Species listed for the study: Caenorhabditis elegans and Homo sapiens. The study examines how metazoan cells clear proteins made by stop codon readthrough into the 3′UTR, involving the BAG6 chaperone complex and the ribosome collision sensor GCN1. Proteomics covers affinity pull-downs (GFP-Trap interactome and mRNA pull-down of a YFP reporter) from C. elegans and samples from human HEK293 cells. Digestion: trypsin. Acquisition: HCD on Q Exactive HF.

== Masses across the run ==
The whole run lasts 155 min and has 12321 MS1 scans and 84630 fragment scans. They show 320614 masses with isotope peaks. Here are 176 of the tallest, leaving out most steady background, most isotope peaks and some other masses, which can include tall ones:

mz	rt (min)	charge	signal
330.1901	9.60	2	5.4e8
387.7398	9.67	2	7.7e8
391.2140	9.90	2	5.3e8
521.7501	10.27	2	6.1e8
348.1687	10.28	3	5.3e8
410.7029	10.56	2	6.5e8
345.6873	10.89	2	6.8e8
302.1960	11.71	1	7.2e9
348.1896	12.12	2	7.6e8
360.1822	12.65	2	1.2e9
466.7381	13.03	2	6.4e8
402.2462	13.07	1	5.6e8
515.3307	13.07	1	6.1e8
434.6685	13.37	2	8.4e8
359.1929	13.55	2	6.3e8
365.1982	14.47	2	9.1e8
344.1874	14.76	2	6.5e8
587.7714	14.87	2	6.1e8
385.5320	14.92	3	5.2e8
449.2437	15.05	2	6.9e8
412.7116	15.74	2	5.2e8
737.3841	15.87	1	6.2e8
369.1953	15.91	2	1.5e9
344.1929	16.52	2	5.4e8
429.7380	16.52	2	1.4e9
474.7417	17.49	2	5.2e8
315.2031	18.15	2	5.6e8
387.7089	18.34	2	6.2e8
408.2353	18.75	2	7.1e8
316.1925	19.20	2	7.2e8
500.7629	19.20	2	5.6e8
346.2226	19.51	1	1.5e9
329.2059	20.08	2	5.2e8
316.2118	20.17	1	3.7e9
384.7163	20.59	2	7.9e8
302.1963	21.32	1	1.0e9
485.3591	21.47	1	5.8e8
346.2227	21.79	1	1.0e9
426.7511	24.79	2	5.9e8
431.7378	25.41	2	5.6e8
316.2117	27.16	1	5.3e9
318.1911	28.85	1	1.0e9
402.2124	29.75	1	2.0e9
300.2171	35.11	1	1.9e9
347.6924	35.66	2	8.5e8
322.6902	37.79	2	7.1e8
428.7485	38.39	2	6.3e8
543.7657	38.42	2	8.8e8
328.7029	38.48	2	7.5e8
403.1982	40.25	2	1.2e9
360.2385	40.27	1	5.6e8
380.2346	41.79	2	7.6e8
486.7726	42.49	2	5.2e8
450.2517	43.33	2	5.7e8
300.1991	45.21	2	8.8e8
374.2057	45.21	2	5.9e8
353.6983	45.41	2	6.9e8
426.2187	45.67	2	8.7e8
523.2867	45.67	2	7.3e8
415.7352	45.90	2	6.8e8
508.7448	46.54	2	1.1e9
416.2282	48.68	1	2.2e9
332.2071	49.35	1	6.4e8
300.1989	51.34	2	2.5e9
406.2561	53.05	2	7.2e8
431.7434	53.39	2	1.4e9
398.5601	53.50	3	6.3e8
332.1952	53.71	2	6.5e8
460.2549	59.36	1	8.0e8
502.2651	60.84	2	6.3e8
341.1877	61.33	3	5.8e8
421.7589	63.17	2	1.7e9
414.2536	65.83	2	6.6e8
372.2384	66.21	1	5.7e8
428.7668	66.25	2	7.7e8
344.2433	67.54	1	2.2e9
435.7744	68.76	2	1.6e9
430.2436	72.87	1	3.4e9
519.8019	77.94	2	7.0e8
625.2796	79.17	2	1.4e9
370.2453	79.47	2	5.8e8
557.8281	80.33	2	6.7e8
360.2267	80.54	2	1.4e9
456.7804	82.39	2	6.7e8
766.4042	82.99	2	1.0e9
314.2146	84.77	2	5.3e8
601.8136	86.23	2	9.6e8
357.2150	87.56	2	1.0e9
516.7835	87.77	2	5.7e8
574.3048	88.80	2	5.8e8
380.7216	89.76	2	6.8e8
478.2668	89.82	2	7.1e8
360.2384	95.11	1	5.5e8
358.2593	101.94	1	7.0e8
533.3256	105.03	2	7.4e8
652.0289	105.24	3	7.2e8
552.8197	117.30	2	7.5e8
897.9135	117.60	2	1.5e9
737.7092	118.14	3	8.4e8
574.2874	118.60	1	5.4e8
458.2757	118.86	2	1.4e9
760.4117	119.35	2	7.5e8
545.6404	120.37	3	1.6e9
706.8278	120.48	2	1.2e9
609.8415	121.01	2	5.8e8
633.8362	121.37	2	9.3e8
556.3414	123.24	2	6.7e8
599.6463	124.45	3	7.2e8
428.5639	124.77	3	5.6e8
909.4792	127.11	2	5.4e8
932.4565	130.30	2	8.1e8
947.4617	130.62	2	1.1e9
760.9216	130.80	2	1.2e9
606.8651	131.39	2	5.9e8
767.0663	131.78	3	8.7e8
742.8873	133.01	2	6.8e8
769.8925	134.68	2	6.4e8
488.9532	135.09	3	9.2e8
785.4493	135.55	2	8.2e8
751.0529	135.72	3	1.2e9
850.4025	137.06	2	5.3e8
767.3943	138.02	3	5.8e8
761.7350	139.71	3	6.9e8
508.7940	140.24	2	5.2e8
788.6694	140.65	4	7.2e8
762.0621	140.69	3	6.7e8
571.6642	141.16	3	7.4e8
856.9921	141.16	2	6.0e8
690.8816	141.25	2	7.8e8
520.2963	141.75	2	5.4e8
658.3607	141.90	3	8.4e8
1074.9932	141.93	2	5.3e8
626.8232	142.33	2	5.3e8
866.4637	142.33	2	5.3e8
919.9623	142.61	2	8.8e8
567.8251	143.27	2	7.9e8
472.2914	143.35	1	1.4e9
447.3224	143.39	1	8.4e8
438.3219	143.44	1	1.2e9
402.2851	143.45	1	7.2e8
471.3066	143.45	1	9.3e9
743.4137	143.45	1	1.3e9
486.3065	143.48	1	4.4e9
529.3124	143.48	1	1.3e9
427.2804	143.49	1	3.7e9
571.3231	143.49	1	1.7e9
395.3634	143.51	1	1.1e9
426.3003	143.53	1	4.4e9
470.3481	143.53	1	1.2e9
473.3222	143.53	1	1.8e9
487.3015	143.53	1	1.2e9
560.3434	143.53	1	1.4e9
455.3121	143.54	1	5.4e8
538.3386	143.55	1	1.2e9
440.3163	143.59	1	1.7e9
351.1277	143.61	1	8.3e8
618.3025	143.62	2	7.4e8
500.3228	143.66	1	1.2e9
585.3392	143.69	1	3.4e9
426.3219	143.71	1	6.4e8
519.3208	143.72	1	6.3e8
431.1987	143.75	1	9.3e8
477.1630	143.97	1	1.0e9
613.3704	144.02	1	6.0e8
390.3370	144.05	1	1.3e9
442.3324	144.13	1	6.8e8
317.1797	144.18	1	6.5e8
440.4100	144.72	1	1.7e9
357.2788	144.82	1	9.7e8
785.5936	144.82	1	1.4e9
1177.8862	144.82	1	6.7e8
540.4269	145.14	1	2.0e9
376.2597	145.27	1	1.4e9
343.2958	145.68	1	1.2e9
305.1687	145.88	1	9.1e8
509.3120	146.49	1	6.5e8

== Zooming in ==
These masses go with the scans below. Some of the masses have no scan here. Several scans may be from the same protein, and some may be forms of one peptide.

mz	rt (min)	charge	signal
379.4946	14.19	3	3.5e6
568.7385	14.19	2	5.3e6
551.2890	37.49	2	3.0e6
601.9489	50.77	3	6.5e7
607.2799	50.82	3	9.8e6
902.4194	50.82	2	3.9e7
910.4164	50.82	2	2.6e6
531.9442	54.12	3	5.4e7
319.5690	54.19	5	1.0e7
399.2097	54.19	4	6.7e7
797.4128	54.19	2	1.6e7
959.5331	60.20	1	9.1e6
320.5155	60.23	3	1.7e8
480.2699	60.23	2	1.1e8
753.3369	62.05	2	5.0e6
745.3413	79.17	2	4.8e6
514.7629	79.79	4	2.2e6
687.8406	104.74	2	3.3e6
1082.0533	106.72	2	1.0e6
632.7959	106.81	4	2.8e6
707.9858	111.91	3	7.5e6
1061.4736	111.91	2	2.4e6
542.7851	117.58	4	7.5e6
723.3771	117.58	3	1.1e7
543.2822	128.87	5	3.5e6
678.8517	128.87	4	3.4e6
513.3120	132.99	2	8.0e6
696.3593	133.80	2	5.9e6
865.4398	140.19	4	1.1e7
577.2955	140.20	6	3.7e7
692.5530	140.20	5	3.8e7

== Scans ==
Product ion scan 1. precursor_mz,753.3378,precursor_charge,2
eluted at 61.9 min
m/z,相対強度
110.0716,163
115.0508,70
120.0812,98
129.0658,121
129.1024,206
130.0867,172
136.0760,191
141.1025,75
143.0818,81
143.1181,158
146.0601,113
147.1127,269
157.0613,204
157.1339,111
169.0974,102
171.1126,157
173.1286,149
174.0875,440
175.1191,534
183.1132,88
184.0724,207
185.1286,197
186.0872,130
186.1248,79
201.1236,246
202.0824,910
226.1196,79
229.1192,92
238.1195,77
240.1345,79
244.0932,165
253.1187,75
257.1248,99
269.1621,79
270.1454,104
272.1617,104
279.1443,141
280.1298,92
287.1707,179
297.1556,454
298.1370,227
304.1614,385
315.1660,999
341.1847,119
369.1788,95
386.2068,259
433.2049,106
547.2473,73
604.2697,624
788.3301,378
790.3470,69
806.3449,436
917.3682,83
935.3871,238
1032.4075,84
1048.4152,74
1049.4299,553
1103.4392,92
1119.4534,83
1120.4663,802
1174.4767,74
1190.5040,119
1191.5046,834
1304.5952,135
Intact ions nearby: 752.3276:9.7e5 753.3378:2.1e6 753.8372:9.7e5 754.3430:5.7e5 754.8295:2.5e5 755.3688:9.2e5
What each peak is: 175.1191 -> y1; 304.1614 -> y2; 433.2049 -> y3; 547.2473 -> y4; 604.2697 -> y5; 806.3449 -> y6; 935.3871 -> y7; 1049.4299 -> y8; 1120.4663 -> y9; 1191.5046 -> y10; 1304.5952 -> y11; 202.0824 -> b2; 315.1660 -> b3; 386.2068 -> b4; 788.3301 -> y6-H2O; 917.3682 -> y7-H2O; 1032.4075 -> y8-NH3; 1103.4392 -> y9-NH3; 1174.4767 -> y10-NH3; 184.0724 -> b2-H2O; 297.1556 -> b3-H2O; 298.1370 -> b3-NH3; 369.1788 -> b4-NH3; 174.0875 -> a2; 287.1707 -> a3; 143.0818 -> int(AA); 157.1339 -> int(LA-CO); 173.1286 -> int(SL-CO); 183.1132 -> int(SL-H2O); 185.1286 -> int(LA); 186.0872 -> int(AN); 201.1236 -> int(SL); 244.0932 -> int(NE); 257.1248 -> int(AAN); 272.1617 -> int(SLA)
Peptide matches:
- NSLAANEW[Oxidation]GNEER - 75%
Protein: 32 kDa beta-galactoside-binding lectin (lec-1, P36573), if the peptide is right

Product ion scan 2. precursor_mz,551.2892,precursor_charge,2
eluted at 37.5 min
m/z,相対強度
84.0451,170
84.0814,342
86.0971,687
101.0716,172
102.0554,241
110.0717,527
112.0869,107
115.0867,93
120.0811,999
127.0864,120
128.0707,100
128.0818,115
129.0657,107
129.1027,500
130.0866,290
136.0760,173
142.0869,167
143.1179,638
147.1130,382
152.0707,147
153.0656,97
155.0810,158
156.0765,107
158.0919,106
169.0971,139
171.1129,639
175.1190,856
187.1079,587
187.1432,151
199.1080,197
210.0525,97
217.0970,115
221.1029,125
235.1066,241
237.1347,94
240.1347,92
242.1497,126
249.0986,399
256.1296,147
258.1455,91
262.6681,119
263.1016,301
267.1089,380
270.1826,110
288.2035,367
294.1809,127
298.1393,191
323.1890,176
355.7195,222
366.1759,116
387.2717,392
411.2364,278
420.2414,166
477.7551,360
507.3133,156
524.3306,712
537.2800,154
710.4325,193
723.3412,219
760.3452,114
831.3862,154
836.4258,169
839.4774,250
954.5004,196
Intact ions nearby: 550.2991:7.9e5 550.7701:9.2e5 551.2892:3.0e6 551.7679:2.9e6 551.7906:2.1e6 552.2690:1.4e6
What each peak is: 175.1190 -> y1; 288.2035 -> y2; 387.2717 -> y3; 524.3306 -> y4; 262.6681 -> y4 2+; 710.4325 -> y5; 355.7195 -> y5 2+; 839.4774 -> y6; 420.2414 -> y6 2+; 954.5004 -> y7; 477.7551 -> y7 2+; 263.1016 -> b2; 158.0919 -> y1-NH3; 411.2364 -> y6-H2O 2+; 235.1066 -> a2; 237.1347 -> int(HV); 84.0451 -> immonium E-H2O; 86.0971 -> immonium L/I; 102.0554 -> immonium E; 110.0717 -> immonium H; 112.0869 -> immonium R-NH3; 120.0811 -> immonium F
Peptide matches:
- FDEK[Carboxymethyl]HVIR - 75%
Protein: 32 kDa beta-galactoside-binding lectin (lec-1, P36573), if the peptide is right

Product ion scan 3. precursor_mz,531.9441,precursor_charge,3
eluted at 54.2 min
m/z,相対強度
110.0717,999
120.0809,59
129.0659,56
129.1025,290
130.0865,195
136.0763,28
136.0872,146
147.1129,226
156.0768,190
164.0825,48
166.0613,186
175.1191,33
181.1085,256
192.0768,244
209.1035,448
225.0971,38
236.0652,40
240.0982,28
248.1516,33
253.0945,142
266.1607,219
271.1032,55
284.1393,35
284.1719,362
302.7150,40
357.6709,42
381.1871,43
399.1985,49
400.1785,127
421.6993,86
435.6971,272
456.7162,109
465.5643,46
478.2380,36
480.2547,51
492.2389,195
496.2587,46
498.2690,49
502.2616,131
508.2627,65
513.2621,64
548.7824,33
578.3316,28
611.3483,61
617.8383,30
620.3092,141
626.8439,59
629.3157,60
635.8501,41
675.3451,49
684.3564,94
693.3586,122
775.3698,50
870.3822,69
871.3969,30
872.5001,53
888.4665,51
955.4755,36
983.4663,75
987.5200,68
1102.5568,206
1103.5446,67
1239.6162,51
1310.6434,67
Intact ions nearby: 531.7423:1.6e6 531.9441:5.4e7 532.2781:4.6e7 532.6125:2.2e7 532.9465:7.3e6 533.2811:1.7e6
What each peak is: 147.1129 -> y1; 284.1719 -> y2; 399.1985 -> y3; 498.2690 -> y4; 611.3483 -> y5; 578.3316 -> y9 2+; 635.8501 -> y10 2+; 693.3586 -> y11 2+; 508.2627 -> y12 3+; 209.1035 -> b2; 870.3822 -> b7; 435.6971 -> b7 2+; 983.4663 -> b8; 492.2389 -> b8 2+; 548.7824 -> b9 2+; 1310.6434 -> b11; 129.1025 -> y1-H2O; 130.0865 -> y1-NH3; 266.1607 -> y2-H2O; 381.1871 -> y3-H2O; 480.2547 -> y4-H2O; 626.8439 -> y10-H2O 2+; 684.3564 -> y11-H2O 2+; 181.1085 -> a2; 955.4755 -> a8; 225.0971 -> int(HD-CO); 253.0945 -> int(HD); 110.0717 -> immonium H; 120.0809 -> immonium F
Peptide matches:
- AHDDRFQIIVDHK - 99%
Protein: 32 kDa beta-galactoside-binding lectin (lec-1, P36573)

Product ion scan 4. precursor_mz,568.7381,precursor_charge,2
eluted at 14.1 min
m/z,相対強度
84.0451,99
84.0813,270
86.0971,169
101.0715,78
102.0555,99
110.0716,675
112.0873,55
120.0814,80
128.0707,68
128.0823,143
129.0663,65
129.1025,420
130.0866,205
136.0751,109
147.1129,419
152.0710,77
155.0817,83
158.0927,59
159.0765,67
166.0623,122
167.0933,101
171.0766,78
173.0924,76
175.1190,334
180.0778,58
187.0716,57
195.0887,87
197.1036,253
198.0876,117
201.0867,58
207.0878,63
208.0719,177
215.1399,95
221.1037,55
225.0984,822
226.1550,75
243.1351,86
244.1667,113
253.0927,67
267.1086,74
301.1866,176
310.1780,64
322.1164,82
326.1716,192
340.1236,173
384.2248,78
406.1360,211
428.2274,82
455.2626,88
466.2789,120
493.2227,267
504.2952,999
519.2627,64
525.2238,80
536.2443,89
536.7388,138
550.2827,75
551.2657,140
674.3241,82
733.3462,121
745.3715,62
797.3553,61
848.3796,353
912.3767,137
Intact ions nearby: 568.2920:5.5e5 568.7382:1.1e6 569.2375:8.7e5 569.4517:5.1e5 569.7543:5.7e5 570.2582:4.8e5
What each peak is: 147.1129 -> y1; 244.1667 -> y2; 301.1866 -> y3; 519.2627 -> y5; 797.3553 -> y7; 912.3767 -> y8; 525.2238 -> y9 2+; 225.0984 -> b2; 340.1236 -> b3; 129.1025 -> y1-H2O; 130.0866 -> y1-NH3; 226.1550 -> y2-H2O; 384.2248 -> y4-CH4SO; 455.2626 -> y5-CH4SO; 848.3796 -> y8-CH4SO; 493.2227 -> y9-CH4SO 2+; 207.0878 -> b2-H2O; 322.1164 -> b3-H2O; 197.1036 -> a2; 536.7388 -> parent-CH4SO 2+; 84.0813 -> immonium K-NH3; 110.0716 -> immonium H; 136.0751 -> immonium Y
Peptide matches:
- SHDYDAM[Oxidation]GPK - 99%
Protein: RuvB-like 2 (ruvb-2, Q9GZH2)

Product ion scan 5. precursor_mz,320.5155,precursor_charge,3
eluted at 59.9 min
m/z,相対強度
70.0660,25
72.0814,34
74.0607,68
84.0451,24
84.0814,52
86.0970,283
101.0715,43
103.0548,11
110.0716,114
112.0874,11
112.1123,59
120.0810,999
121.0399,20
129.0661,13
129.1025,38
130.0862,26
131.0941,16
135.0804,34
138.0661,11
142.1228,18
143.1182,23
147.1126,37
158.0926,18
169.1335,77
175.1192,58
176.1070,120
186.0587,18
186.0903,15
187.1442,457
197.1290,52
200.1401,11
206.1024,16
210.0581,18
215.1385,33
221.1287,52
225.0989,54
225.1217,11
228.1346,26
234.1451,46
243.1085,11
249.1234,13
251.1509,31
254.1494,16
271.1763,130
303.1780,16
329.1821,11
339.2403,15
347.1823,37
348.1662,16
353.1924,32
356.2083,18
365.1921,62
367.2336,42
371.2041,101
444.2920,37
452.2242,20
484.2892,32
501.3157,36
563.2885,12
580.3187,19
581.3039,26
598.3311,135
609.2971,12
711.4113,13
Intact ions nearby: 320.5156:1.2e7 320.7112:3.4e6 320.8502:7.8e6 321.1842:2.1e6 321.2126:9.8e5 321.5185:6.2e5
What each peak is: 147.1126 -> y1; 74.0607 -> y1 2+; 234.1451 -> y2; 371.2041 -> y3; 484.2892 -> y4; 598.3311 -> y5; 711.4113 -> y6; 356.2083 -> y6 2+; 249.1234 -> b2; 129.1025 -> y1-H2O; 130.0862 -> y1-NH3; 353.1924 -> y3-H2O; 580.3187 -> y5-H2O; 581.3039 -> y5-NH3; 221.1287 -> a2; 187.1442 -> int(TI-CO); 197.1290 -> int(TI-H2O); 200.1401 -> int(IN-CO); 215.1385 -> int(TI); 225.0989 -> int(HS); 228.1346 -> int(IN); 251.1509 -> int(LH); 329.1821 -> int(TIN); 365.1921 -> int(NLH); 452.2242 -> int(NLHS); 84.0814 -> immonium K-NH3; 86.0970 -> immonium L/I; 110.0716 -> immonium H; 120.0810 -> immonium F
Peptide matches:
- FTINLHSK - 99%
Protein: 32 kDa beta-galactoside-binding lectin (lec-1, P36573)

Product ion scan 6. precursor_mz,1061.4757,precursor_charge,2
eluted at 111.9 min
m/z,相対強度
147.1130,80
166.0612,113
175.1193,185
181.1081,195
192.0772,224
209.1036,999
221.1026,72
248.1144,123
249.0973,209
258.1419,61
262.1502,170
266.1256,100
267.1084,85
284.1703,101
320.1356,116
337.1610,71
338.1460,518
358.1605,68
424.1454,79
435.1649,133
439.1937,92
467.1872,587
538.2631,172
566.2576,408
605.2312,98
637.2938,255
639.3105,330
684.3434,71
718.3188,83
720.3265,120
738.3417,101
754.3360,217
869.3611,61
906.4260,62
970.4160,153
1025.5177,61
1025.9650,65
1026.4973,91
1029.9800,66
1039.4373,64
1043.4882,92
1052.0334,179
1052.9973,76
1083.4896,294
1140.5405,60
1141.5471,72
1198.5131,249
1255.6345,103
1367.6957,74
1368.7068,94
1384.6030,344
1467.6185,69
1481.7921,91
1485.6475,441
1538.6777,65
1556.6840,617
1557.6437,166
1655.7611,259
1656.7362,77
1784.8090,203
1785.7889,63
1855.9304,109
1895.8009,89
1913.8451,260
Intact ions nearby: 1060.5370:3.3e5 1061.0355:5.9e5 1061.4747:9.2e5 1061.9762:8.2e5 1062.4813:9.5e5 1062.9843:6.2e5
What each peak is: 175.1193 -> y1; 262.1502 -> y2; 538.2631 -> y4; 639.3105 -> y5; 754.3360 -> y6; 869.3611 -> y7; 970.4160 -> y8; 1083.4896 -> y9; 1198.5131 -> y10; 1384.6030 -> y11; 1485.6475 -> y12; 1556.6840 -> y13; 1655.7611 -> y14; 1784.8090 -> y15; 1913.8451 -> y16; 1025.9650 -> y17 2+; 209.1036 -> b2; 338.1460 -> b3; 467.1872 -> b4; 566.2576 -> b5; 637.2938 -> b6; 738.3417 -> b7; 1039.4373 -> b9; 1538.6777 -> y13-H2O; 320.1356 -> b3-H2O; 720.3265 -> b7-H2O; 181.1081 -> a2; 439.1937 -> a4; 249.0973 -> int(HE-H2O); 267.1084 -> int(HE); 358.1605 -> int(EEV)
Peptide matches:
- AHEEVATWDLTDDTFESR - 99%
Protein: Thioredoxin domain-containing protein (CELE_D2092.4, P91194)

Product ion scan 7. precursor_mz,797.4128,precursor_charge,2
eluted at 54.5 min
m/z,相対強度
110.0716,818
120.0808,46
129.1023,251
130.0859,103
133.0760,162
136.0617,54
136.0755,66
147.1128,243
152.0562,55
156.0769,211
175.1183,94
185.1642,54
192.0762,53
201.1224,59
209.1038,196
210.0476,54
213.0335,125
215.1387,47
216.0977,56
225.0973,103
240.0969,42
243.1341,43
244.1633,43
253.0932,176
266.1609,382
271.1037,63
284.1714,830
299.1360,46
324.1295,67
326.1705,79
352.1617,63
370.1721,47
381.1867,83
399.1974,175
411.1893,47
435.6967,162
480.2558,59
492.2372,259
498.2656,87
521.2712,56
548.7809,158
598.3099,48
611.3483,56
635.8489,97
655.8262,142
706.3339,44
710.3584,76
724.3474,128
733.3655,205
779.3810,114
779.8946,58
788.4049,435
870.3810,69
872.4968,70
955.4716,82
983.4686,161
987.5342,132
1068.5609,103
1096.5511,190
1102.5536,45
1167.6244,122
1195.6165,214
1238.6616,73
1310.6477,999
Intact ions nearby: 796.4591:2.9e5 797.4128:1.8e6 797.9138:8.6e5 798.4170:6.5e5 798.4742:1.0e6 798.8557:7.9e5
Same neutral mass as scan 3, in a different charge state and at about the same time. The peaks in common include that scan's b9 2+, b11, y1, y2, y3, y4, y5 and y10 2+.
What each peak is: 147.1128 -> y1; 284.1714 -> y2; 399.1974 -> y3; 498.2656 -> y4; 611.3483 -> y5; 635.8489 -> y10 2+; 209.1038 -> b2; 324.1295 -> b3; 870.3810 -> b7; 435.6967 -> b7 2+; 983.4686 -> b8; 492.2372 -> b8 2+; 1096.5511 -> b9; 548.7809 -> b9 2+; 1195.6165 -> b10; 598.3099 -> b10 2+; 1310.6477 -> b11; 655.8262 -> b11 2+; 724.3474 -> b12 2+; 129.1023 -> y1-H2O; 130.0859 -> y1-NH3; 266.1609 -> y2-H2O; 381.1867 -> y3-H2O; 480.2558 -> y4-H2O; 955.4716 -> a8; 1068.5609 -> a9; 1167.6244 -> a10; 788.4049 -> parent-H2O 2+; 225.0973 -> int(HD-CO); 253.0932 -> int(HD); 352.1617 -> int(VDH); 110.0716 -> immonium H; 120.0808 -> immonium F
Peptide matches:
- AHDDRFQIIVDHK - 99%
Protein: 32 kDa beta-galactoside-binding lectin (lec-1, P36573)

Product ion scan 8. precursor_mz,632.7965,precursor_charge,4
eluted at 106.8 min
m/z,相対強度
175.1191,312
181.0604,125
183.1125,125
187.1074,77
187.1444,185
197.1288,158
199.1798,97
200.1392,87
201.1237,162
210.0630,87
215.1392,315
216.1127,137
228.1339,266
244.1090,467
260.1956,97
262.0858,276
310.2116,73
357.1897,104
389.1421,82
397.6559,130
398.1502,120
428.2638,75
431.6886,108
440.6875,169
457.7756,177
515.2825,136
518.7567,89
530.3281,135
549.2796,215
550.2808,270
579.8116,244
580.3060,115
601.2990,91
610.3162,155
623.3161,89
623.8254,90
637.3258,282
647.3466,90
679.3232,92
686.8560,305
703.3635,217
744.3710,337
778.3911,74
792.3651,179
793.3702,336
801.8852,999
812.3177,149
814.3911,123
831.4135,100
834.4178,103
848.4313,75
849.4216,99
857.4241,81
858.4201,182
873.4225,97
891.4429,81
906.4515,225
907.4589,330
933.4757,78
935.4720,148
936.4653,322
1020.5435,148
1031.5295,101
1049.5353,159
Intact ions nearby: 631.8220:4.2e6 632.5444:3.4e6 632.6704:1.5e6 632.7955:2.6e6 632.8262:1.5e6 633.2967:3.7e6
What each peak is: 175.1191 -> y1; 530.3281 -> y4; 457.7756 -> y7 2+; 515.2825 -> y8 2+; 579.8116 -> y9 2+; 637.3258 -> y10 2+; 686.8560 -> y11 2+; 744.3710 -> y12 2+; 801.8852 -> y13 2+; 858.4201 -> y14 2+; 812.3177 -> b7; 793.3702 -> y13-NH3 2+; 849.4216 -> y14-H2O 2+; 397.6559 -> b7-H2O 2+; 398.1502 -> b7-NH3 2+
Peptide matches:
- HKDDDNSIDDVDEDRIDEILR as its M+1 isotope - 99%
Protein: Thioredoxin domain-containing protein (CELE_D2092.4, P91194)

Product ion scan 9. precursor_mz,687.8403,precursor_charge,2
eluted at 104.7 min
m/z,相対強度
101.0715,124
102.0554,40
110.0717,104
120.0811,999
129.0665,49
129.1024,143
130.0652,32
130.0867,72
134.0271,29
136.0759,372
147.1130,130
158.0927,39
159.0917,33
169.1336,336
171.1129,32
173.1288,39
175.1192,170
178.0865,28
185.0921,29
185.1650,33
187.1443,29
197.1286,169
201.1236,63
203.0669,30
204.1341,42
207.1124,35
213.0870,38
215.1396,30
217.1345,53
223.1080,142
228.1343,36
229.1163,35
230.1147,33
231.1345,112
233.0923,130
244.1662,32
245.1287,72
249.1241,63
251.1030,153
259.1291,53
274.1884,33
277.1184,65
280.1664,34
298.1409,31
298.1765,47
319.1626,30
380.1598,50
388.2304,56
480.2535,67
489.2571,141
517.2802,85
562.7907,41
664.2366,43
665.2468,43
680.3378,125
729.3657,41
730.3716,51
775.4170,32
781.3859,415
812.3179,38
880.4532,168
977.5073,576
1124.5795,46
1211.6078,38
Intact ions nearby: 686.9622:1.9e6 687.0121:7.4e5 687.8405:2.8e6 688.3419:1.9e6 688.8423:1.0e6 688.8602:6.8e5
What each peak is: 175.1192 -> y1; 274.1884 -> y2; 388.2304 -> y3; 680.3378 -> y5; 781.3859 -> y6; 880.4532 -> y7; 977.5073 -> y8; 489.2571 -> y8 2+; 1124.5795 -> y9; 562.7907 -> y9 2+; 1211.6078 -> y10; 251.1030 -> b2; 158.0927 -> y1-NH3; 480.2535 -> y8-H2O 2+; 233.0923 -> b2-H2O; 380.1598 -> b3-H2O; 223.1080 -> a2; 169.1336 -> int(PV-CO); 173.1288 -> int(VT-CO); 197.1286 -> int(PV); 201.1236 -> int(VT); 217.1345 -> int(FP-CO); 245.1287 -> int(FP); 280.1664 -> int(PVT-H2O); 298.1765 -> int(PVT); 102.0554 -> immonium E; 120.0811 -> immonium F; 136.0759 -> immonium Y
Peptide matches:
- YSFPVTYENVR - 99%
Protein: Large ribosomal subunit protein uL16m (mrpl-16, Q22140)

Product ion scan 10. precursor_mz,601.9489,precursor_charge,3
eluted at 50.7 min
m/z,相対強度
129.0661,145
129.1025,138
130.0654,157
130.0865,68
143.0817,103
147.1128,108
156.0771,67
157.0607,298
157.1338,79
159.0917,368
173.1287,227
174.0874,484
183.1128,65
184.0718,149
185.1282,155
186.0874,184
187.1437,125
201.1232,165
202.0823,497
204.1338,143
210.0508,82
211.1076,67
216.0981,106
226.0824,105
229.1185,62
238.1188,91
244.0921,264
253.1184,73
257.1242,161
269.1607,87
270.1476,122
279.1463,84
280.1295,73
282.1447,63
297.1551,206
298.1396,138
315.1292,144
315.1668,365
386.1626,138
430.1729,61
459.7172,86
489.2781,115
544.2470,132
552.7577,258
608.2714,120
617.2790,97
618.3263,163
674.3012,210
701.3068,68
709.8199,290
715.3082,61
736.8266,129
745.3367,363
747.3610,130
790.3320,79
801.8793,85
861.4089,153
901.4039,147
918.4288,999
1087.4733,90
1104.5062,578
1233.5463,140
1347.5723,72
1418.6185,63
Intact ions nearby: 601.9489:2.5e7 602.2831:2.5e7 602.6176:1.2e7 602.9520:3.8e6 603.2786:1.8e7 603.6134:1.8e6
What each peak is: 147.1128 -> y1; 204.1338 -> y2; 489.2781 -> y4; 618.3263 -> y5; 747.3610 -> y6; 861.4089 -> y7; 918.4288 -> y8; 459.7172 -> y8 2+; 1104.5062 -> y9; 552.7577 -> y9 2+; 1233.5463 -> y10; 617.2790 -> y10 2+; 674.3012 -> y11 2+; 1418.6185 -> y12; 709.8199 -> y12 2+; 745.3367 -> y13 2+; 801.8793 -> y14 2+; 202.0823 -> b2; 315.1668 -> b3; 129.1025 -> y1-H2O; 130.0865 -> y1-NH3; 901.4039 -> y8-NH3; 1087.4733 -> y9-NH3; 544.2470 -> y9-NH3 2+; 608.2714 -> y10-H2O 2+; 701.3068 -> y12-NH3 2+; 736.8266 -> y13-NH3 2+; 184.0718 -> b2-H2O; 297.1551 -> b3-H2O; 298.1396 -> b3-NH3; 174.0874 -> a2; 143.0817 -> int(AA); 157.1338 -> int(LA-CO); 173.1287 -> int(SL-CO); 183.1128 -> int(SL-H2O); 185.1282 -> int(LA); 186.0874 -> int(AN); 201.1232 -> int(SL); 216.0981 -> int(NE-CO); 226.0824 -> int(NE-H2O); 244.0921 -> int(NE); 257.1242 -> int(AAN); 315.1292 -> int(ANE); 430.1729 -> int(NEW); 159.0917 -> immonium W
Peptide matches:
- NSLAANEWGNEEREGK - 99%
Protein: 32 kDa beta-galactoside-binding lectin (lec-1, P36573)

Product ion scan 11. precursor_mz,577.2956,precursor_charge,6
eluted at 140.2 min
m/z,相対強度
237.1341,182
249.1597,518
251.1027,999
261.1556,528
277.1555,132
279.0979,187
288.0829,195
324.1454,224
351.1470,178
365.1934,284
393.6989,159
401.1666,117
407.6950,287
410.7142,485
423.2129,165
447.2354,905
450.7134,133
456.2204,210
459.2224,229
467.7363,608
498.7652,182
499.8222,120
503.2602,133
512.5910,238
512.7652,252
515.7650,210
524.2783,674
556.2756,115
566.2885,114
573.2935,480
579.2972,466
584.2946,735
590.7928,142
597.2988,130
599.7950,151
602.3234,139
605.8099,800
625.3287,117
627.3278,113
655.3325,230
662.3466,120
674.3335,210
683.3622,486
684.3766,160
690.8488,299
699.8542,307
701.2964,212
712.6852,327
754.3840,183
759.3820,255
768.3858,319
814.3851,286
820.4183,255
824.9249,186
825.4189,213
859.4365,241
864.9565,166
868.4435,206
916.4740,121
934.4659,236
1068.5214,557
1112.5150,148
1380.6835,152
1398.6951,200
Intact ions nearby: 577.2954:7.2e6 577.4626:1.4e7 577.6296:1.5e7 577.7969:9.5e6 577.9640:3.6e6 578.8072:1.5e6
What each peak is: 261.1556 -> y3; 447.2354 -> y4; 584.2946 -> y5; 683.3622 -> y6; 820.4183 -> y7; 410.7142 -> y7 2+; 934.4659 -> y8; 467.7363 -> y8 2+; 524.2783 -> y9 2+; 605.8099 -> y10 2+; 662.3466 -> y11 2+; 754.3840 -> y20 3+; 279.0979 -> b2; 701.2964 -> b5; 814.3851 -> b6; 407.6950 -> b6 2+; 456.2204 -> b7 2+; 512.7652 -> b8 2+; 556.2756 -> b9 2+; 599.7950 -> b10 2+; 1398.6951 -> b12; 699.8542 -> b12 2+; 768.3858 -> b13 2+; 512.5910 -> b13 3+; 824.9249 -> b14 2+; 868.4435 -> b15 2+; 579.2972 -> b15 3+; 655.3325 -> b17 3+; 674.3335 -> b18 3+; 1068.5214 -> b19 2+; 712.6852 -> b19 3+; 459.2224 -> y8-NH3 2+; 515.7650 -> y9-NH3 2+; 597.2988 -> y10-NH3 2+; 590.7928 -> b10-H2O 2+; 1380.6835 -> b12-H2O; 690.8488 -> b12-H2O 2+; 759.3820 -> b13-H2O 2+; 859.4365 -> b15-H2O 2+; 916.4740 -> b16-NH3 2+; 251.1027 -> a2; 237.1341 -> int(HV); 249.1597 -> int(LY-CO); 277.1555 -> int(LY); 288.0829 -> int(DGD); 324.1454 -> int(HW); 365.1934 -> int(LNH); 401.1666 -> int(IDGD); 423.2129 -> int(EHR)
Peptide matches:
- DYEHRLPLSSISHLSIDGDLYLNHVHWGGK - 99%
Protein: 32 kDa beta-galactoside-binding lectin (lec-1, P36573)

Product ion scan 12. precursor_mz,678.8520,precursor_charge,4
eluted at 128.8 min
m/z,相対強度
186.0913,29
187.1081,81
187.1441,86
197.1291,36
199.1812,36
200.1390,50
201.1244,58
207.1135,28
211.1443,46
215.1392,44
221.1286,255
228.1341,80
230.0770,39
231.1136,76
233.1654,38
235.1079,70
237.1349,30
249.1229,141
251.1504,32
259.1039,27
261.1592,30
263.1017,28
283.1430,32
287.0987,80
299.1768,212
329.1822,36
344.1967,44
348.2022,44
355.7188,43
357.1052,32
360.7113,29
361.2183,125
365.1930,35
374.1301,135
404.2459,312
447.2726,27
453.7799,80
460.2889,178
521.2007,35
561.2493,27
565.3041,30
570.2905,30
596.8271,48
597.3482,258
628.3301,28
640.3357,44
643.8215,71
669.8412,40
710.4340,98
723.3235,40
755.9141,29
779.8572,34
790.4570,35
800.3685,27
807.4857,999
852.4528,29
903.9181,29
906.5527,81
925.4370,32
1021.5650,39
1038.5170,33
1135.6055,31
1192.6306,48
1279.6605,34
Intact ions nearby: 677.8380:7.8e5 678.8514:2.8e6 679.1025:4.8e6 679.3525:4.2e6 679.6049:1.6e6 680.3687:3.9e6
What each peak is: 361.2183 -> y3; 460.2889 -> y4; 597.3482 -> y5; 299.1768 -> y5 2+; 710.4340 -> y6; 355.7188 -> y6 2+; 807.4857 -> y7; 404.2459 -> y7 2+; 906.5527 -> y8; 453.7799 -> y8 2+; 1021.5650 -> y9; 1135.6055 -> y10; 1192.6306 -> y11; 596.8271 -> y11 2+; 1279.6605 -> y12; 640.3357 -> y12 2+; 249.1229 -> b2; 643.8215 -> b11 2+; 903.9181 -> b16 2+; 790.4570 -> y7-NH3; 231.1136 -> b2-H2O; 344.1967 -> b3-H2O; 221.1286 -> a2; 187.1081 -> int(VS); 187.1441 -> int(TI-CO); 197.1291 -> int(VP); 200.1390 -> int(IN-CO); 207.1135 -> int(FS-CO); 211.1443 -> int(PL); 215.1392 -> int(TI); 228.1341 -> int(IN); 230.0770 -> int(ND); 235.1079 -> int(FS); 237.1349 -> int(HV); 251.1504 -> int(LH); 259.1039 -> int(SGN); 263.1017 -> int(DF); 287.0987 -> int(GND); 329.1822 -> int(TIN); 348.2022 -> int(PLH); 365.1930 -> int(NLH); 374.1301 -> int(SGND); 447.2726 -> int(VPLH)
Peptide matches:
- FTINLHSK[Carboxymethyl]TADFSGNDVPLHVSVR - 65%
Protein: 32 kDa beta-galactoside-binding lectin (lec-1, P36573), if the peptide is right

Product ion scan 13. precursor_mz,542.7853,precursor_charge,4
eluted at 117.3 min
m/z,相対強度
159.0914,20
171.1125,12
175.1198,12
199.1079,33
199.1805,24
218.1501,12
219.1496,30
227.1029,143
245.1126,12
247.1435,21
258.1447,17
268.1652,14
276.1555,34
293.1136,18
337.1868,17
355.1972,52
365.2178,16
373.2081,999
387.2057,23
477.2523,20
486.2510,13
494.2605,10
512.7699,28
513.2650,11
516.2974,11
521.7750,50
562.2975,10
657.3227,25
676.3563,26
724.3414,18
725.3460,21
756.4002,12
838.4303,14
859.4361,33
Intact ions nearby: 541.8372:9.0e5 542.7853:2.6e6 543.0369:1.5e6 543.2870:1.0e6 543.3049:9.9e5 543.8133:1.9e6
What each peak is: 218.1501 -> y2; 365.2178 -> y3; 494.2605 -> y4; 657.3227 -> y5; 756.4002 -> y6; 676.3563 -> b6; 387.2057 -> b7 2+; 486.2510 -> b9 2+; 521.7750 -> b10 2+; 477.2523 -> b9-H2O 2+; 512.7699 -> b10-H2O 2+; 513.2650 -> b10-NH3 2+
Peptide matches:
- GHRVPEPPTAIEQVYEFAK - 90%
Protein: Thioredoxin domain-containing protein (CELE_D2092.4, P91194)

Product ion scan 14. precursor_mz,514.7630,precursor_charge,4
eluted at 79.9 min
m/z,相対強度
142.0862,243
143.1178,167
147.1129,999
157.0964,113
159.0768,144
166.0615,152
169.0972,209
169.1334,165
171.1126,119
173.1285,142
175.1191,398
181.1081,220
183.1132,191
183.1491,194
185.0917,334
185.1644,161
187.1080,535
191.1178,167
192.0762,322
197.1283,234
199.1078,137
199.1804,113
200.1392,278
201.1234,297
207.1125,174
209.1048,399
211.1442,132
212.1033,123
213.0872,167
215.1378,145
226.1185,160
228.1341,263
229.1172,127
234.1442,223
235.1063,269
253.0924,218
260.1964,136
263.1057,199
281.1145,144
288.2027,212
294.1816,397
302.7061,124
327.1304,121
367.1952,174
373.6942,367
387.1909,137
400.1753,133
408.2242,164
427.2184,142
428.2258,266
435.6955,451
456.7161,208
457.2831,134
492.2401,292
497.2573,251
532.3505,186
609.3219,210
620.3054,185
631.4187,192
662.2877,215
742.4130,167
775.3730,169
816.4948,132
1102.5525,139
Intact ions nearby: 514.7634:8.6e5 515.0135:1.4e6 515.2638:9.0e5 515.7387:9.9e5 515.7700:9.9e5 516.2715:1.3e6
What each peak is: 147.1129 -> y1; 294.1816 -> y2; 609.3219 -> y4; 373.6942 -> y5 2+; 209.1048 -> b2; 435.6955 -> b7 2+; 492.2401 -> b8 2+; 181.1081 -> a2
Peptide matches:
- AHDDRFQIIVDHK[Carboxymethyl]EFK - 40%
Protein: 32 kDa beta-galactoside-binding lectin (lec-1, P36573), if the peptide is right

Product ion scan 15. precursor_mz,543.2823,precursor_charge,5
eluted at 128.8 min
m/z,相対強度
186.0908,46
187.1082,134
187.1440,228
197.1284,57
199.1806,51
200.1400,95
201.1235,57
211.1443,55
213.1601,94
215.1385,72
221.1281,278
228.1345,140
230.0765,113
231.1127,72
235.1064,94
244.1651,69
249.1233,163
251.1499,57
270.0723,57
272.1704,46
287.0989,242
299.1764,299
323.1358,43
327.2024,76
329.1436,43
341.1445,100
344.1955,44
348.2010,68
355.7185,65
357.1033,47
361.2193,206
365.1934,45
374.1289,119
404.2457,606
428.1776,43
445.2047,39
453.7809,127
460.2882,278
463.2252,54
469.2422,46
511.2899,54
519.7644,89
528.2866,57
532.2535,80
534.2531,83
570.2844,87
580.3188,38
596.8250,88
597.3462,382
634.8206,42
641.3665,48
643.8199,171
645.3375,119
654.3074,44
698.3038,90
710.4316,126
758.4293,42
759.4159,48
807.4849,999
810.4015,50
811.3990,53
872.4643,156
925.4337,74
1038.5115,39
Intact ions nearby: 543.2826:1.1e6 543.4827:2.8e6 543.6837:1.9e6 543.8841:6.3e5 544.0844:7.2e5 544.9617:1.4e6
What each peak is: 361.2193 -> y3; 460.2882 -> y4; 597.3462 -> y5; 299.1764 -> y5 2+; 710.4316 -> y6; 355.7185 -> y6 2+; 807.4849 -> y7; 404.2457 -> y7 2+; 453.7809 -> y8 2+; 511.2899 -> y9 2+; 596.8250 -> y11 2+; 249.1233 -> b2; 643.8199 -> b11 2+; 580.3188 -> y5-NH3; 231.1127 -> b2-H2O; 344.1955 -> b3-H2O; 634.8206 -> b11-H2O 2+; 221.1281 -> a2; 187.1082 -> int(VS); 187.1440 -> int(TI-CO); 197.1284 -> int(VP); 200.1400 -> int(IN-CO); 211.1443 -> int(PL); 215.1385 -> int(TI); 228.1345 -> int(IN); 230.0765 -> int(ND); 235.1064 -> int(FS); 251.1499 -> int(LH); 287.0989 -> int(GND); 329.1436 -> int(NDV); 348.2010 -> int(PLH); 365.1934 -> int(NLH); 374.1289 -> int(SGND)
Peptide matches:
- FTINLHSK[Carboxymethyl]TADFSGNDVPLHVSVR - 35%
Protein: 32 kDa beta-galactoside-binding lectin (lec-1, P36573), if the peptide is right

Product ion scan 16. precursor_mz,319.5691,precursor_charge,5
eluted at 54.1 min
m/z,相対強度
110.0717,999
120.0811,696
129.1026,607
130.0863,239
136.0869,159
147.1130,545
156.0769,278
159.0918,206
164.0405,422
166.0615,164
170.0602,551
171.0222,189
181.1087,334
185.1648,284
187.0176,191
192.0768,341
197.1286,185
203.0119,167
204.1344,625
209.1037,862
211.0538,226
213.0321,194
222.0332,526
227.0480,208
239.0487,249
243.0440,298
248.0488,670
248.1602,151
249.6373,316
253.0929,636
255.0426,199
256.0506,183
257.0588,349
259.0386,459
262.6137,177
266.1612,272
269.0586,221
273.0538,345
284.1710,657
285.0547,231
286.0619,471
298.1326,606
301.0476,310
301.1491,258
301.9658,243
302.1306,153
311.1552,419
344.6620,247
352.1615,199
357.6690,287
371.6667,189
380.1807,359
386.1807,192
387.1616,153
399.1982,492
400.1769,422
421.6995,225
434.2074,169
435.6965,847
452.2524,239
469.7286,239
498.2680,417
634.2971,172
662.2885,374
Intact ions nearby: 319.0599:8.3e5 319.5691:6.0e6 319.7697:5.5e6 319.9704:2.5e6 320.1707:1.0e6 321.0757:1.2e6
The same neutral mass as scan 3, in a different charge state and at about the same time. Recurring here: that scan's b2, b7 2+, y1, y2, y3 and y4.
What each peak is: 147.1130 -> y1; 284.1710 -> y2; 399.1982 -> y3; 498.2680 -> y4; 249.6373 -> y4 2+; 209.1037 -> b2; 298.1326 -> b5 2+; 371.6667 -> b6 2+; 435.6965 -> b7 2+; 129.1026 -> y1-H2O; 130.0863 -> y1-NH3; 266.1612 -> y2-H2O; 181.1087 -> a2; 352.1615 -> int(VDH); 387.1616 -> int(DDR); 110.0717 -> immonium H; 120.0811 -> immonium F
Peptide matches:
- AHDDRFQIIVDHK - 99%
Protein: 32 kDa beta-galactoside-binding lectin (lec-1, P36573)

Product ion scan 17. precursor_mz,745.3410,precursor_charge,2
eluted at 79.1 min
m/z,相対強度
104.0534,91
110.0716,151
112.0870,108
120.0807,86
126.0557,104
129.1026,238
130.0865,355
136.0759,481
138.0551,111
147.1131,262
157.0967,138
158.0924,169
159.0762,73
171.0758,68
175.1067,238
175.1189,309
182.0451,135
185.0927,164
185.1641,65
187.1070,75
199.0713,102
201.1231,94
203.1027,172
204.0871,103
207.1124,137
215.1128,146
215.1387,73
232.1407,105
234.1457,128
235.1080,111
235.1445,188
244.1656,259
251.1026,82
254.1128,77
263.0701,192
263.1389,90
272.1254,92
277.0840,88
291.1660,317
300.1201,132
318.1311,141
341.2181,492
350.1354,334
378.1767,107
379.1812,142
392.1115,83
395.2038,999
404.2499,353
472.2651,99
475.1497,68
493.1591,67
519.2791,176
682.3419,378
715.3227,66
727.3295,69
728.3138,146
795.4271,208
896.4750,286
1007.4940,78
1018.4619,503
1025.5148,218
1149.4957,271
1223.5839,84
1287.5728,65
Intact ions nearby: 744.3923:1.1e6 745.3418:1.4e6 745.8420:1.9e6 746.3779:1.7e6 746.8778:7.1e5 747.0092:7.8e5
What each peak is: 147.1131 -> y1; 234.1457 -> y2; 291.1660 -> y3; 404.2499 -> y4; 519.2791 -> y5; 682.3419 -> y6; 795.4271 -> y7; 896.4750 -> y8; 1025.5148 -> y9; 1287.5728 -> y11; 203.1027 -> b2; 318.1311 -> b3; 129.1026 -> y1-H2O; 130.0865 -> y1-NH3; 1223.5839 -> y11-CH4SO; 185.0927 -> b2-H2O; 300.1201 -> b3-H2O; 175.1067 -> a2; 392.1115 -> int(DM[Oxidation]E); 493.1591 -> int(TDM[Oxidation]E); 104.0534 -> immonium M; 136.0759 -> immonium Y
Peptide matches:
- TTDM[Oxidation]ETIYDLGSK - 99%
Protein: RuvB-like 2 (ruvb-2, Q9GZH2)

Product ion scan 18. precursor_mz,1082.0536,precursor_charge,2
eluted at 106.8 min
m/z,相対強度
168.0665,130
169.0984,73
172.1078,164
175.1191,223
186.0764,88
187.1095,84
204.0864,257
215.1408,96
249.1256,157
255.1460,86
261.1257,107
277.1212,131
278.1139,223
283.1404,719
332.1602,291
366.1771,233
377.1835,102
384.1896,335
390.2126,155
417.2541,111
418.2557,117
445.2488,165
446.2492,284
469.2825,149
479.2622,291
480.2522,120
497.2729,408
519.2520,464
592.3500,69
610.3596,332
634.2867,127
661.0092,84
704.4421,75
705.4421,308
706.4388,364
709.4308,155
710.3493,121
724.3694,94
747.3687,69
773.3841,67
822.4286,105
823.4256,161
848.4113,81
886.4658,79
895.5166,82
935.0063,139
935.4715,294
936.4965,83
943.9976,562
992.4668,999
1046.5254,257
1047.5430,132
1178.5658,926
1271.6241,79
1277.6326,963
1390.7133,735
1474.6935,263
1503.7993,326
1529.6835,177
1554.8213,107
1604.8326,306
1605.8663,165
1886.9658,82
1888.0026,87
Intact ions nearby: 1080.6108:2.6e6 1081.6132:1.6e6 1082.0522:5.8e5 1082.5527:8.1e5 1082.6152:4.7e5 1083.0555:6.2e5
What each peak is: 175.1191 -> y1; 390.2126 -> y3; 519.2520 -> y4; 634.2867 -> y5; 747.3687 -> y6; 848.4113 -> y7; 992.4668 -> y9; 1178.5658 -> y10; 1277.6326 -> y11; 1390.7133 -> y12; 1503.7993 -> y13; 1604.8326 -> y14; 1886.9658 -> y17; 943.9976 -> y17 2+; 277.1212 -> b2; 773.3841 -> b7; 886.4658 -> b8; 935.4715 -> y17-NH3 2+; 249.1256 -> a2; 215.1408 -> int(TL); 283.1404 -> int(PGQ); 384.1896 -> int(PGQT); 497.2729 -> int(PGQTL); 610.3596 -> int(PGQTLI)
Peptide matches:
- FEPGQTLIVK[Carboxymethyl]GSTIDESQR - 75%
Protein: 32 kDa beta-galactoside-binding lectin (lec-1, P36573), if the peptide is right

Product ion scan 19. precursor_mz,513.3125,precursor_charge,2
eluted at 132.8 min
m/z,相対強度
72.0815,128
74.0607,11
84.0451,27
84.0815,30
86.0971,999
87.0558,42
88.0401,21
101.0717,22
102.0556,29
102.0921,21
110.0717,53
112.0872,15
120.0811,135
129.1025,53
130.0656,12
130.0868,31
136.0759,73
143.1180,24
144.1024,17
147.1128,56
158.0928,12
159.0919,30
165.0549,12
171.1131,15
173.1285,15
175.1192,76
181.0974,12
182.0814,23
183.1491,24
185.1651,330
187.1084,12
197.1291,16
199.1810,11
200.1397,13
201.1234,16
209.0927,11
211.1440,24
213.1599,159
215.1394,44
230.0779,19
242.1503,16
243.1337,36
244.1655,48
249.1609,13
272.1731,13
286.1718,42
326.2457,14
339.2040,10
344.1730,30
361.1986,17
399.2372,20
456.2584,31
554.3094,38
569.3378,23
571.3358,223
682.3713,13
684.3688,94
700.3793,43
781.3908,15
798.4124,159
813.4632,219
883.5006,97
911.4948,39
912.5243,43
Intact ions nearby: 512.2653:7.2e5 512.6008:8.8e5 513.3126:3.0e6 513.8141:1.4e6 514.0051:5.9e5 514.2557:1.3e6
What each peak is: 175.1192 -> y1; 361.1986 -> y2; 571.3358 -> y4; 286.1718 -> y4 2+; 700.3793 -> y5; 813.4632 -> y6; 912.5243 -> y7; 213.1599 -> b2; 326.2457 -> b3; 158.0928 -> y1-NH3; 344.1730 -> y2-NH3; 554.3094 -> y4-NH3; 682.3713 -> y5-H2O; 185.1651 -> a2; 183.1491 -> int(PL-CO); 211.1440 -> int(PL); 215.1394 -> int(LE-CO); 243.1337 -> int(LE); 72.0815 -> immonium V; 84.0451 -> immonium E-H2O; 86.0971 -> immonium L/I; 102.0556 -> immonium E; 112.0872 -> immonium R-NH3; 159.0919 -> immonium W
Peptide matches:
- IVLEPLWR - 99%
Protein: Elongation factor-like 1 (CELE_K10C3.5, O17944)

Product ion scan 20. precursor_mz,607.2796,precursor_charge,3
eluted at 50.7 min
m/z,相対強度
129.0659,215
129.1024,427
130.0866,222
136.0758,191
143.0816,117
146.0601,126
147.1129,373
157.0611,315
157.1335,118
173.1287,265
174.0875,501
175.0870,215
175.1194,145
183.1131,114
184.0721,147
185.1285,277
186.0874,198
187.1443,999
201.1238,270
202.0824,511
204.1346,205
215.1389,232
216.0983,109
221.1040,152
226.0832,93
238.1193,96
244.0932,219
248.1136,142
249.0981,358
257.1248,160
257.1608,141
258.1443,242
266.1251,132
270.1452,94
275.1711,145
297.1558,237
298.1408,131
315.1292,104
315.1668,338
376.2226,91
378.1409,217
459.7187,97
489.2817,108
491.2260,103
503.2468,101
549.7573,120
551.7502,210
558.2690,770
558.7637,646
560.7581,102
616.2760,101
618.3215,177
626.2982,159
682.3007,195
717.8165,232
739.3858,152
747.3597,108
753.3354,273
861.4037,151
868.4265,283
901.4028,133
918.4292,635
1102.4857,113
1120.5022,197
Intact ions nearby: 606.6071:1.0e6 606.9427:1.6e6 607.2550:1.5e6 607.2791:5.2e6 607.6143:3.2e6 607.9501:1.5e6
Compared with scan 10, the neutral mass is about 15.99 Da heavier. Recurring here: scan 10's y1, y2, y4, y5, y6, y7, y8 and y8 2+. Moved by the same mass, divided by the ion's charge: that scan's y9 to 1120.5022, y9 2+ to 560.7581, y11 2+ to 682.3007, y12 2+ to 717.8165, y13 2+ to 753.3354.
What each peak is: 147.1129 -> y1; 204.1346 -> y2; 489.2817 -> y4; 618.3215 -> y5; 747.3597 -> y6; 861.4037 -> y7; 918.4292 -> y8; 459.7187 -> y8 2+; 1120.5022 -> y9; 560.7581 -> y9 2+; 682.3007 -> y11 2+; 717.8165 -> y12 2+; 753.3354 -> y13 2+; 202.0824 -> b2; 315.1668 -> b3; 129.1024 -> y1-H2O; 130.0866 -> y1-NH3; 901.4028 -> y8-NH3; 1102.4857 -> y9-H2O; 551.7502 -> y9-H2O 2+; 616.2760 -> y10-H2O 2+; 184.0721 -> b2-H2O; 297.1558 -> b3-H2O; 298.1408 -> b3-NH3; 174.0875 -> a2; 257.1248 -> int(AAN); 315.1292 -> int(ANE)
Peptide matches:
- NSLAANEW[Oxidation]GNEEREGK - 90%
Protein: 32 kDa beta-galactoside-binding lectin (lec-1, P36573)

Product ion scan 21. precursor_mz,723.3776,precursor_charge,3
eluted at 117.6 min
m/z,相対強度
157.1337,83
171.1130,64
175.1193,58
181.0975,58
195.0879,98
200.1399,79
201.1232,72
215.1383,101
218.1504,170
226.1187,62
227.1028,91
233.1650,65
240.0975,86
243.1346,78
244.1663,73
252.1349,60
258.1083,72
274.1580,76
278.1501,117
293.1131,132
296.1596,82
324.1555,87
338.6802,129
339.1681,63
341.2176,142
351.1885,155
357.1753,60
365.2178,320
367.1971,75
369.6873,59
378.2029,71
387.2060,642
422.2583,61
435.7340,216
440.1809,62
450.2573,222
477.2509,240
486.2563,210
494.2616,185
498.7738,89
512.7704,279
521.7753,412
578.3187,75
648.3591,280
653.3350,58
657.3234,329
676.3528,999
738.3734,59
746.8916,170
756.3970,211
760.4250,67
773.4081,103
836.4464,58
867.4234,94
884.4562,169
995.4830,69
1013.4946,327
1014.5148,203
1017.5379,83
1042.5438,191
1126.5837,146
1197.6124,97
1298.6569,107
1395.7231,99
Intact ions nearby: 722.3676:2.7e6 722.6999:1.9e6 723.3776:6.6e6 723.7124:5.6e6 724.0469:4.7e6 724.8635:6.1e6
Same neutral mass as scan 13, in a different charge state and at about the same time. The peaks in common include that scan's b7 2+, b9 2+, b10 2+, y2, y3, y4, y5 and y6.
What each peak is: 218.1504 -> y2; 365.2178 -> y3; 494.2616 -> y4; 657.3234 -> y5; 756.3970 -> y6; 884.4562 -> y7; 1013.4946 -> y8; 1126.5837 -> y9; 1197.6124 -> y10; 1298.6569 -> y11; 1395.7231 -> y12; 746.8916 -> y13 2+; 195.0879 -> b2; 351.1885 -> b3; 450.2573 -> b4; 274.1580 -> b5 2+; 676.3528 -> b6; 338.6802 -> b6 2+; 773.4081 -> b7; 387.2060 -> b7 2+; 435.7340 -> b8 2+; 486.2563 -> b9 2+; 1042.5438 -> b10; 521.7753 -> b10 2+; 578.3187 -> b11 2+; 200.1399 -> y2-H2O; 201.1232 -> y2-NH3; 867.4234 -> y7-NH3; 995.4830 -> y8-H2O; 378.2029 -> b7-H2O 2+; 477.2509 -> b9-H2O 2+; 512.7704 -> b10-H2O 2+; 648.3591 -> a6; 215.1383 -> int(IE-CO); 227.1028 -> int(PE); 240.0975 -> int(EQ-H2O); 243.1346 -> int(IE); 258.1083 -> int(EQ); 278.1501 -> int(PPT-H2O); 293.1131 -> int(YE); 296.1596 -> int(PPT); 324.1555 -> int(PEP); 339.1681 -> int(EQV-H2O); 357.1753 -> int(EQV); 367.1971 -> int(PPTA); 440.1809 -> int(YEF)
Peptide matches:
- GHRVPEPPTAIEQVYEFAK - 99%
Protein: Thioredoxin domain-containing protein (CELE_D2092.4, P91194)

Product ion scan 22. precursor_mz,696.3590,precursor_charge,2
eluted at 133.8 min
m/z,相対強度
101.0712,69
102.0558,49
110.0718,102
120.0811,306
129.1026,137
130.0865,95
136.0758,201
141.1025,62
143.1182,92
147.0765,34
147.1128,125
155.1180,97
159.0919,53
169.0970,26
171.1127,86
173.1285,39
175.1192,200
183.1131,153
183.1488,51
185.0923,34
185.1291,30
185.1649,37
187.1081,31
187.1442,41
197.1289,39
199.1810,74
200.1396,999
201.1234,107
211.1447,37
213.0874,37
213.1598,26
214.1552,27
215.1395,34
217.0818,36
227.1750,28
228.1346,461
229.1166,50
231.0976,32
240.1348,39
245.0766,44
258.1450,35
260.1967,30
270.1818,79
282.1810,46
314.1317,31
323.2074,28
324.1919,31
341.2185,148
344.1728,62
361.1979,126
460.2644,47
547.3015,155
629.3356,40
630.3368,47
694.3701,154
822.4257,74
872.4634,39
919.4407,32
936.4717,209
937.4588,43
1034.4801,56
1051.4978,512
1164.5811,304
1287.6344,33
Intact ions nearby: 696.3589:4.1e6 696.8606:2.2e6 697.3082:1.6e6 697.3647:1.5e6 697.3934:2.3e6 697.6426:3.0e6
What each peak is: 175.1192 -> y1; 361.1979 -> y2; 460.2644 -> y3; 547.3015 -> y4; 694.3701 -> y5; 822.4257 -> y6; 936.4717 -> y7; 1051.4978 -> y8; 1164.5811 -> y9; 228.1346 -> b2; 341.2185 -> b3; 344.1728 -> y2-NH3; 919.4407 -> y7-NH3; 630.3368 -> y10-H2O 2+; 323.2074 -> b3-H2O; 324.1919 -> b3-NH3; 200.1396 -> a2; 169.0970 -> int(SV-H2O); 187.1081 -> int(SV); 199.1810 -> int(LI-CO); 201.1234 -> int(ID-CO); 227.1750 -> int(LI); 229.1166 -> int(ID); 101.0712 -> immonium Q; 120.0811 -> immonium F; 159.0919 -> immonium W
Peptide matches:
- NLIDNQFSVWR - 99%
Protein: Large ribosomal subunit protein uL16m (mrpl-16, Q22140)

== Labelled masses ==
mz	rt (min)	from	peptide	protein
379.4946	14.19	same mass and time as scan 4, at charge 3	SHDYDAM[Oxidation]GPK	ruvb-2
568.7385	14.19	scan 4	SHDYDAM[Oxidation]GPK	ruvb-2
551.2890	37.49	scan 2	FDEK[Carboxymethyl]HVIR (uncertain)	lec-1, if the peptide is right
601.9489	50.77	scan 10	NSLAANEWGNEEREGK	lec-1
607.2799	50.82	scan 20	NSLAANEW[Oxidation]GNEEREGK	lec-1
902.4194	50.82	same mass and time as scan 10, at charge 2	NSLAANEWGNEEREGK	lec-1
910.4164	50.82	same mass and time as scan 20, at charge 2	NSLAANEW[Oxidation]GNEEREGK	lec-1
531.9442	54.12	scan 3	AHDDRFQIIVDHK	lec-1
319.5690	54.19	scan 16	AHDDRFQIIVDHK	lec-1
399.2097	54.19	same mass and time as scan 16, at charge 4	AHDDRFQIIVDHK	lec-1
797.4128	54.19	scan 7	AHDDRFQIIVDHK	lec-1
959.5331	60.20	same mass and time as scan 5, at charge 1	FTINLHSK	lec-1
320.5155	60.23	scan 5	FTINLHSK	lec-1
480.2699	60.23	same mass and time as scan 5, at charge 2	FTINLHSK	lec-1
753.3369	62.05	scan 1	NSLAANEW[Oxidation]GNEER (uncertain)	lec-1, if the peptide is right
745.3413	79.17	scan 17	TTDM[Oxidation]ETIYDLGSK	ruvb-2
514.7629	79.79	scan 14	AHDDRFQIIVDHK[Carboxymethyl]EFK (only a guess)	lec-1, if the peptide is right
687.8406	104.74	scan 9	YSFPVTYENVR	mrpl-16
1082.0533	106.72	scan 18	FEPGQTLIVK[Carboxymethyl]GSTIDESQR (uncertain)	lec-1, if the peptide is right
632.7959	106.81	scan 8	HKDDDNSIDDVDEDRIDEILR as its M+1 isotope	Thioredoxin domain-containing protein (P91194)
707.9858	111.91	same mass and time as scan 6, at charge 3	AHEEVATWDLTDDTFESR	Thioredoxin domain-containing protein (P91194)
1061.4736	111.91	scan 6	AHEEVATWDLTDDTFESR	Thioredoxin domain-containing protein (P91194)
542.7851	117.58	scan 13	GHRVPEPPTAIEQVYEFAK	Thioredoxin domain-containing protein (P91194)
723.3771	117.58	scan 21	GHRVPEPPTAIEQVYEFAK	Thioredoxin domain-containing protein (P91194)
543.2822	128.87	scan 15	FTINLHSK[Carboxymethyl]TADFSGNDVPLHVSVR (only a guess)	lec-1, if the peptide is right
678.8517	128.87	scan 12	FTINLHSK[Carboxymethyl]TADFSGNDVPLHVSVR (uncertain)	lec-1, if the peptide is right
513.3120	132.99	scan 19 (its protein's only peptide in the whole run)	IVLEPLWR	Elongation factor-like 1 (O17944) (rests on one peptide)
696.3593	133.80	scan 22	NLIDNQFSVWR	mrpl-16
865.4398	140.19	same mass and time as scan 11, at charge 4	DYEHRLPLSSISHLSIDGDLYLNHVHWGGK	lec-1
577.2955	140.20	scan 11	DYEHRLPLSSISHLSIDGDLYLNHVHWGGK	lec-1
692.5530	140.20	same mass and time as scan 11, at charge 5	DYEHRLPLSSISHLSIDGDLYLNHVHWGGK	lec-1

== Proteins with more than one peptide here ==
- Scans 3, 5, 7, 10, 11, 16 and 20: 4 peptides of 32 kDa beta-galactoside-binding lectin (lec-1, P36573). These scans cover residues 40-47, 101-113, 117-146 and 206-221 of its 279 residues. Scans 1, 2, 12, 14, 15 and 18 may belong here too.
- Scans 4 and 17: 2 peptides of RuvB-like 2 (ruvb-2, Q9GZH2). These scans cover residues 161-173 and 208-217 of its 448 residues.
- Scans 6, 8, 13 and 21: 3 peptides of Thioredoxin domain-containing protein (CELE_D2092.4, P91194). These scans cover residues 70-90, 179-196 and 300-318 of its 363 residues.
- Scans 9 and 22: 2 peptides of Large ribosomal subunit protein uL16m (mrpl-16, Q22140). These scans cover residues 25-35 and 111-121 of its 240 residues.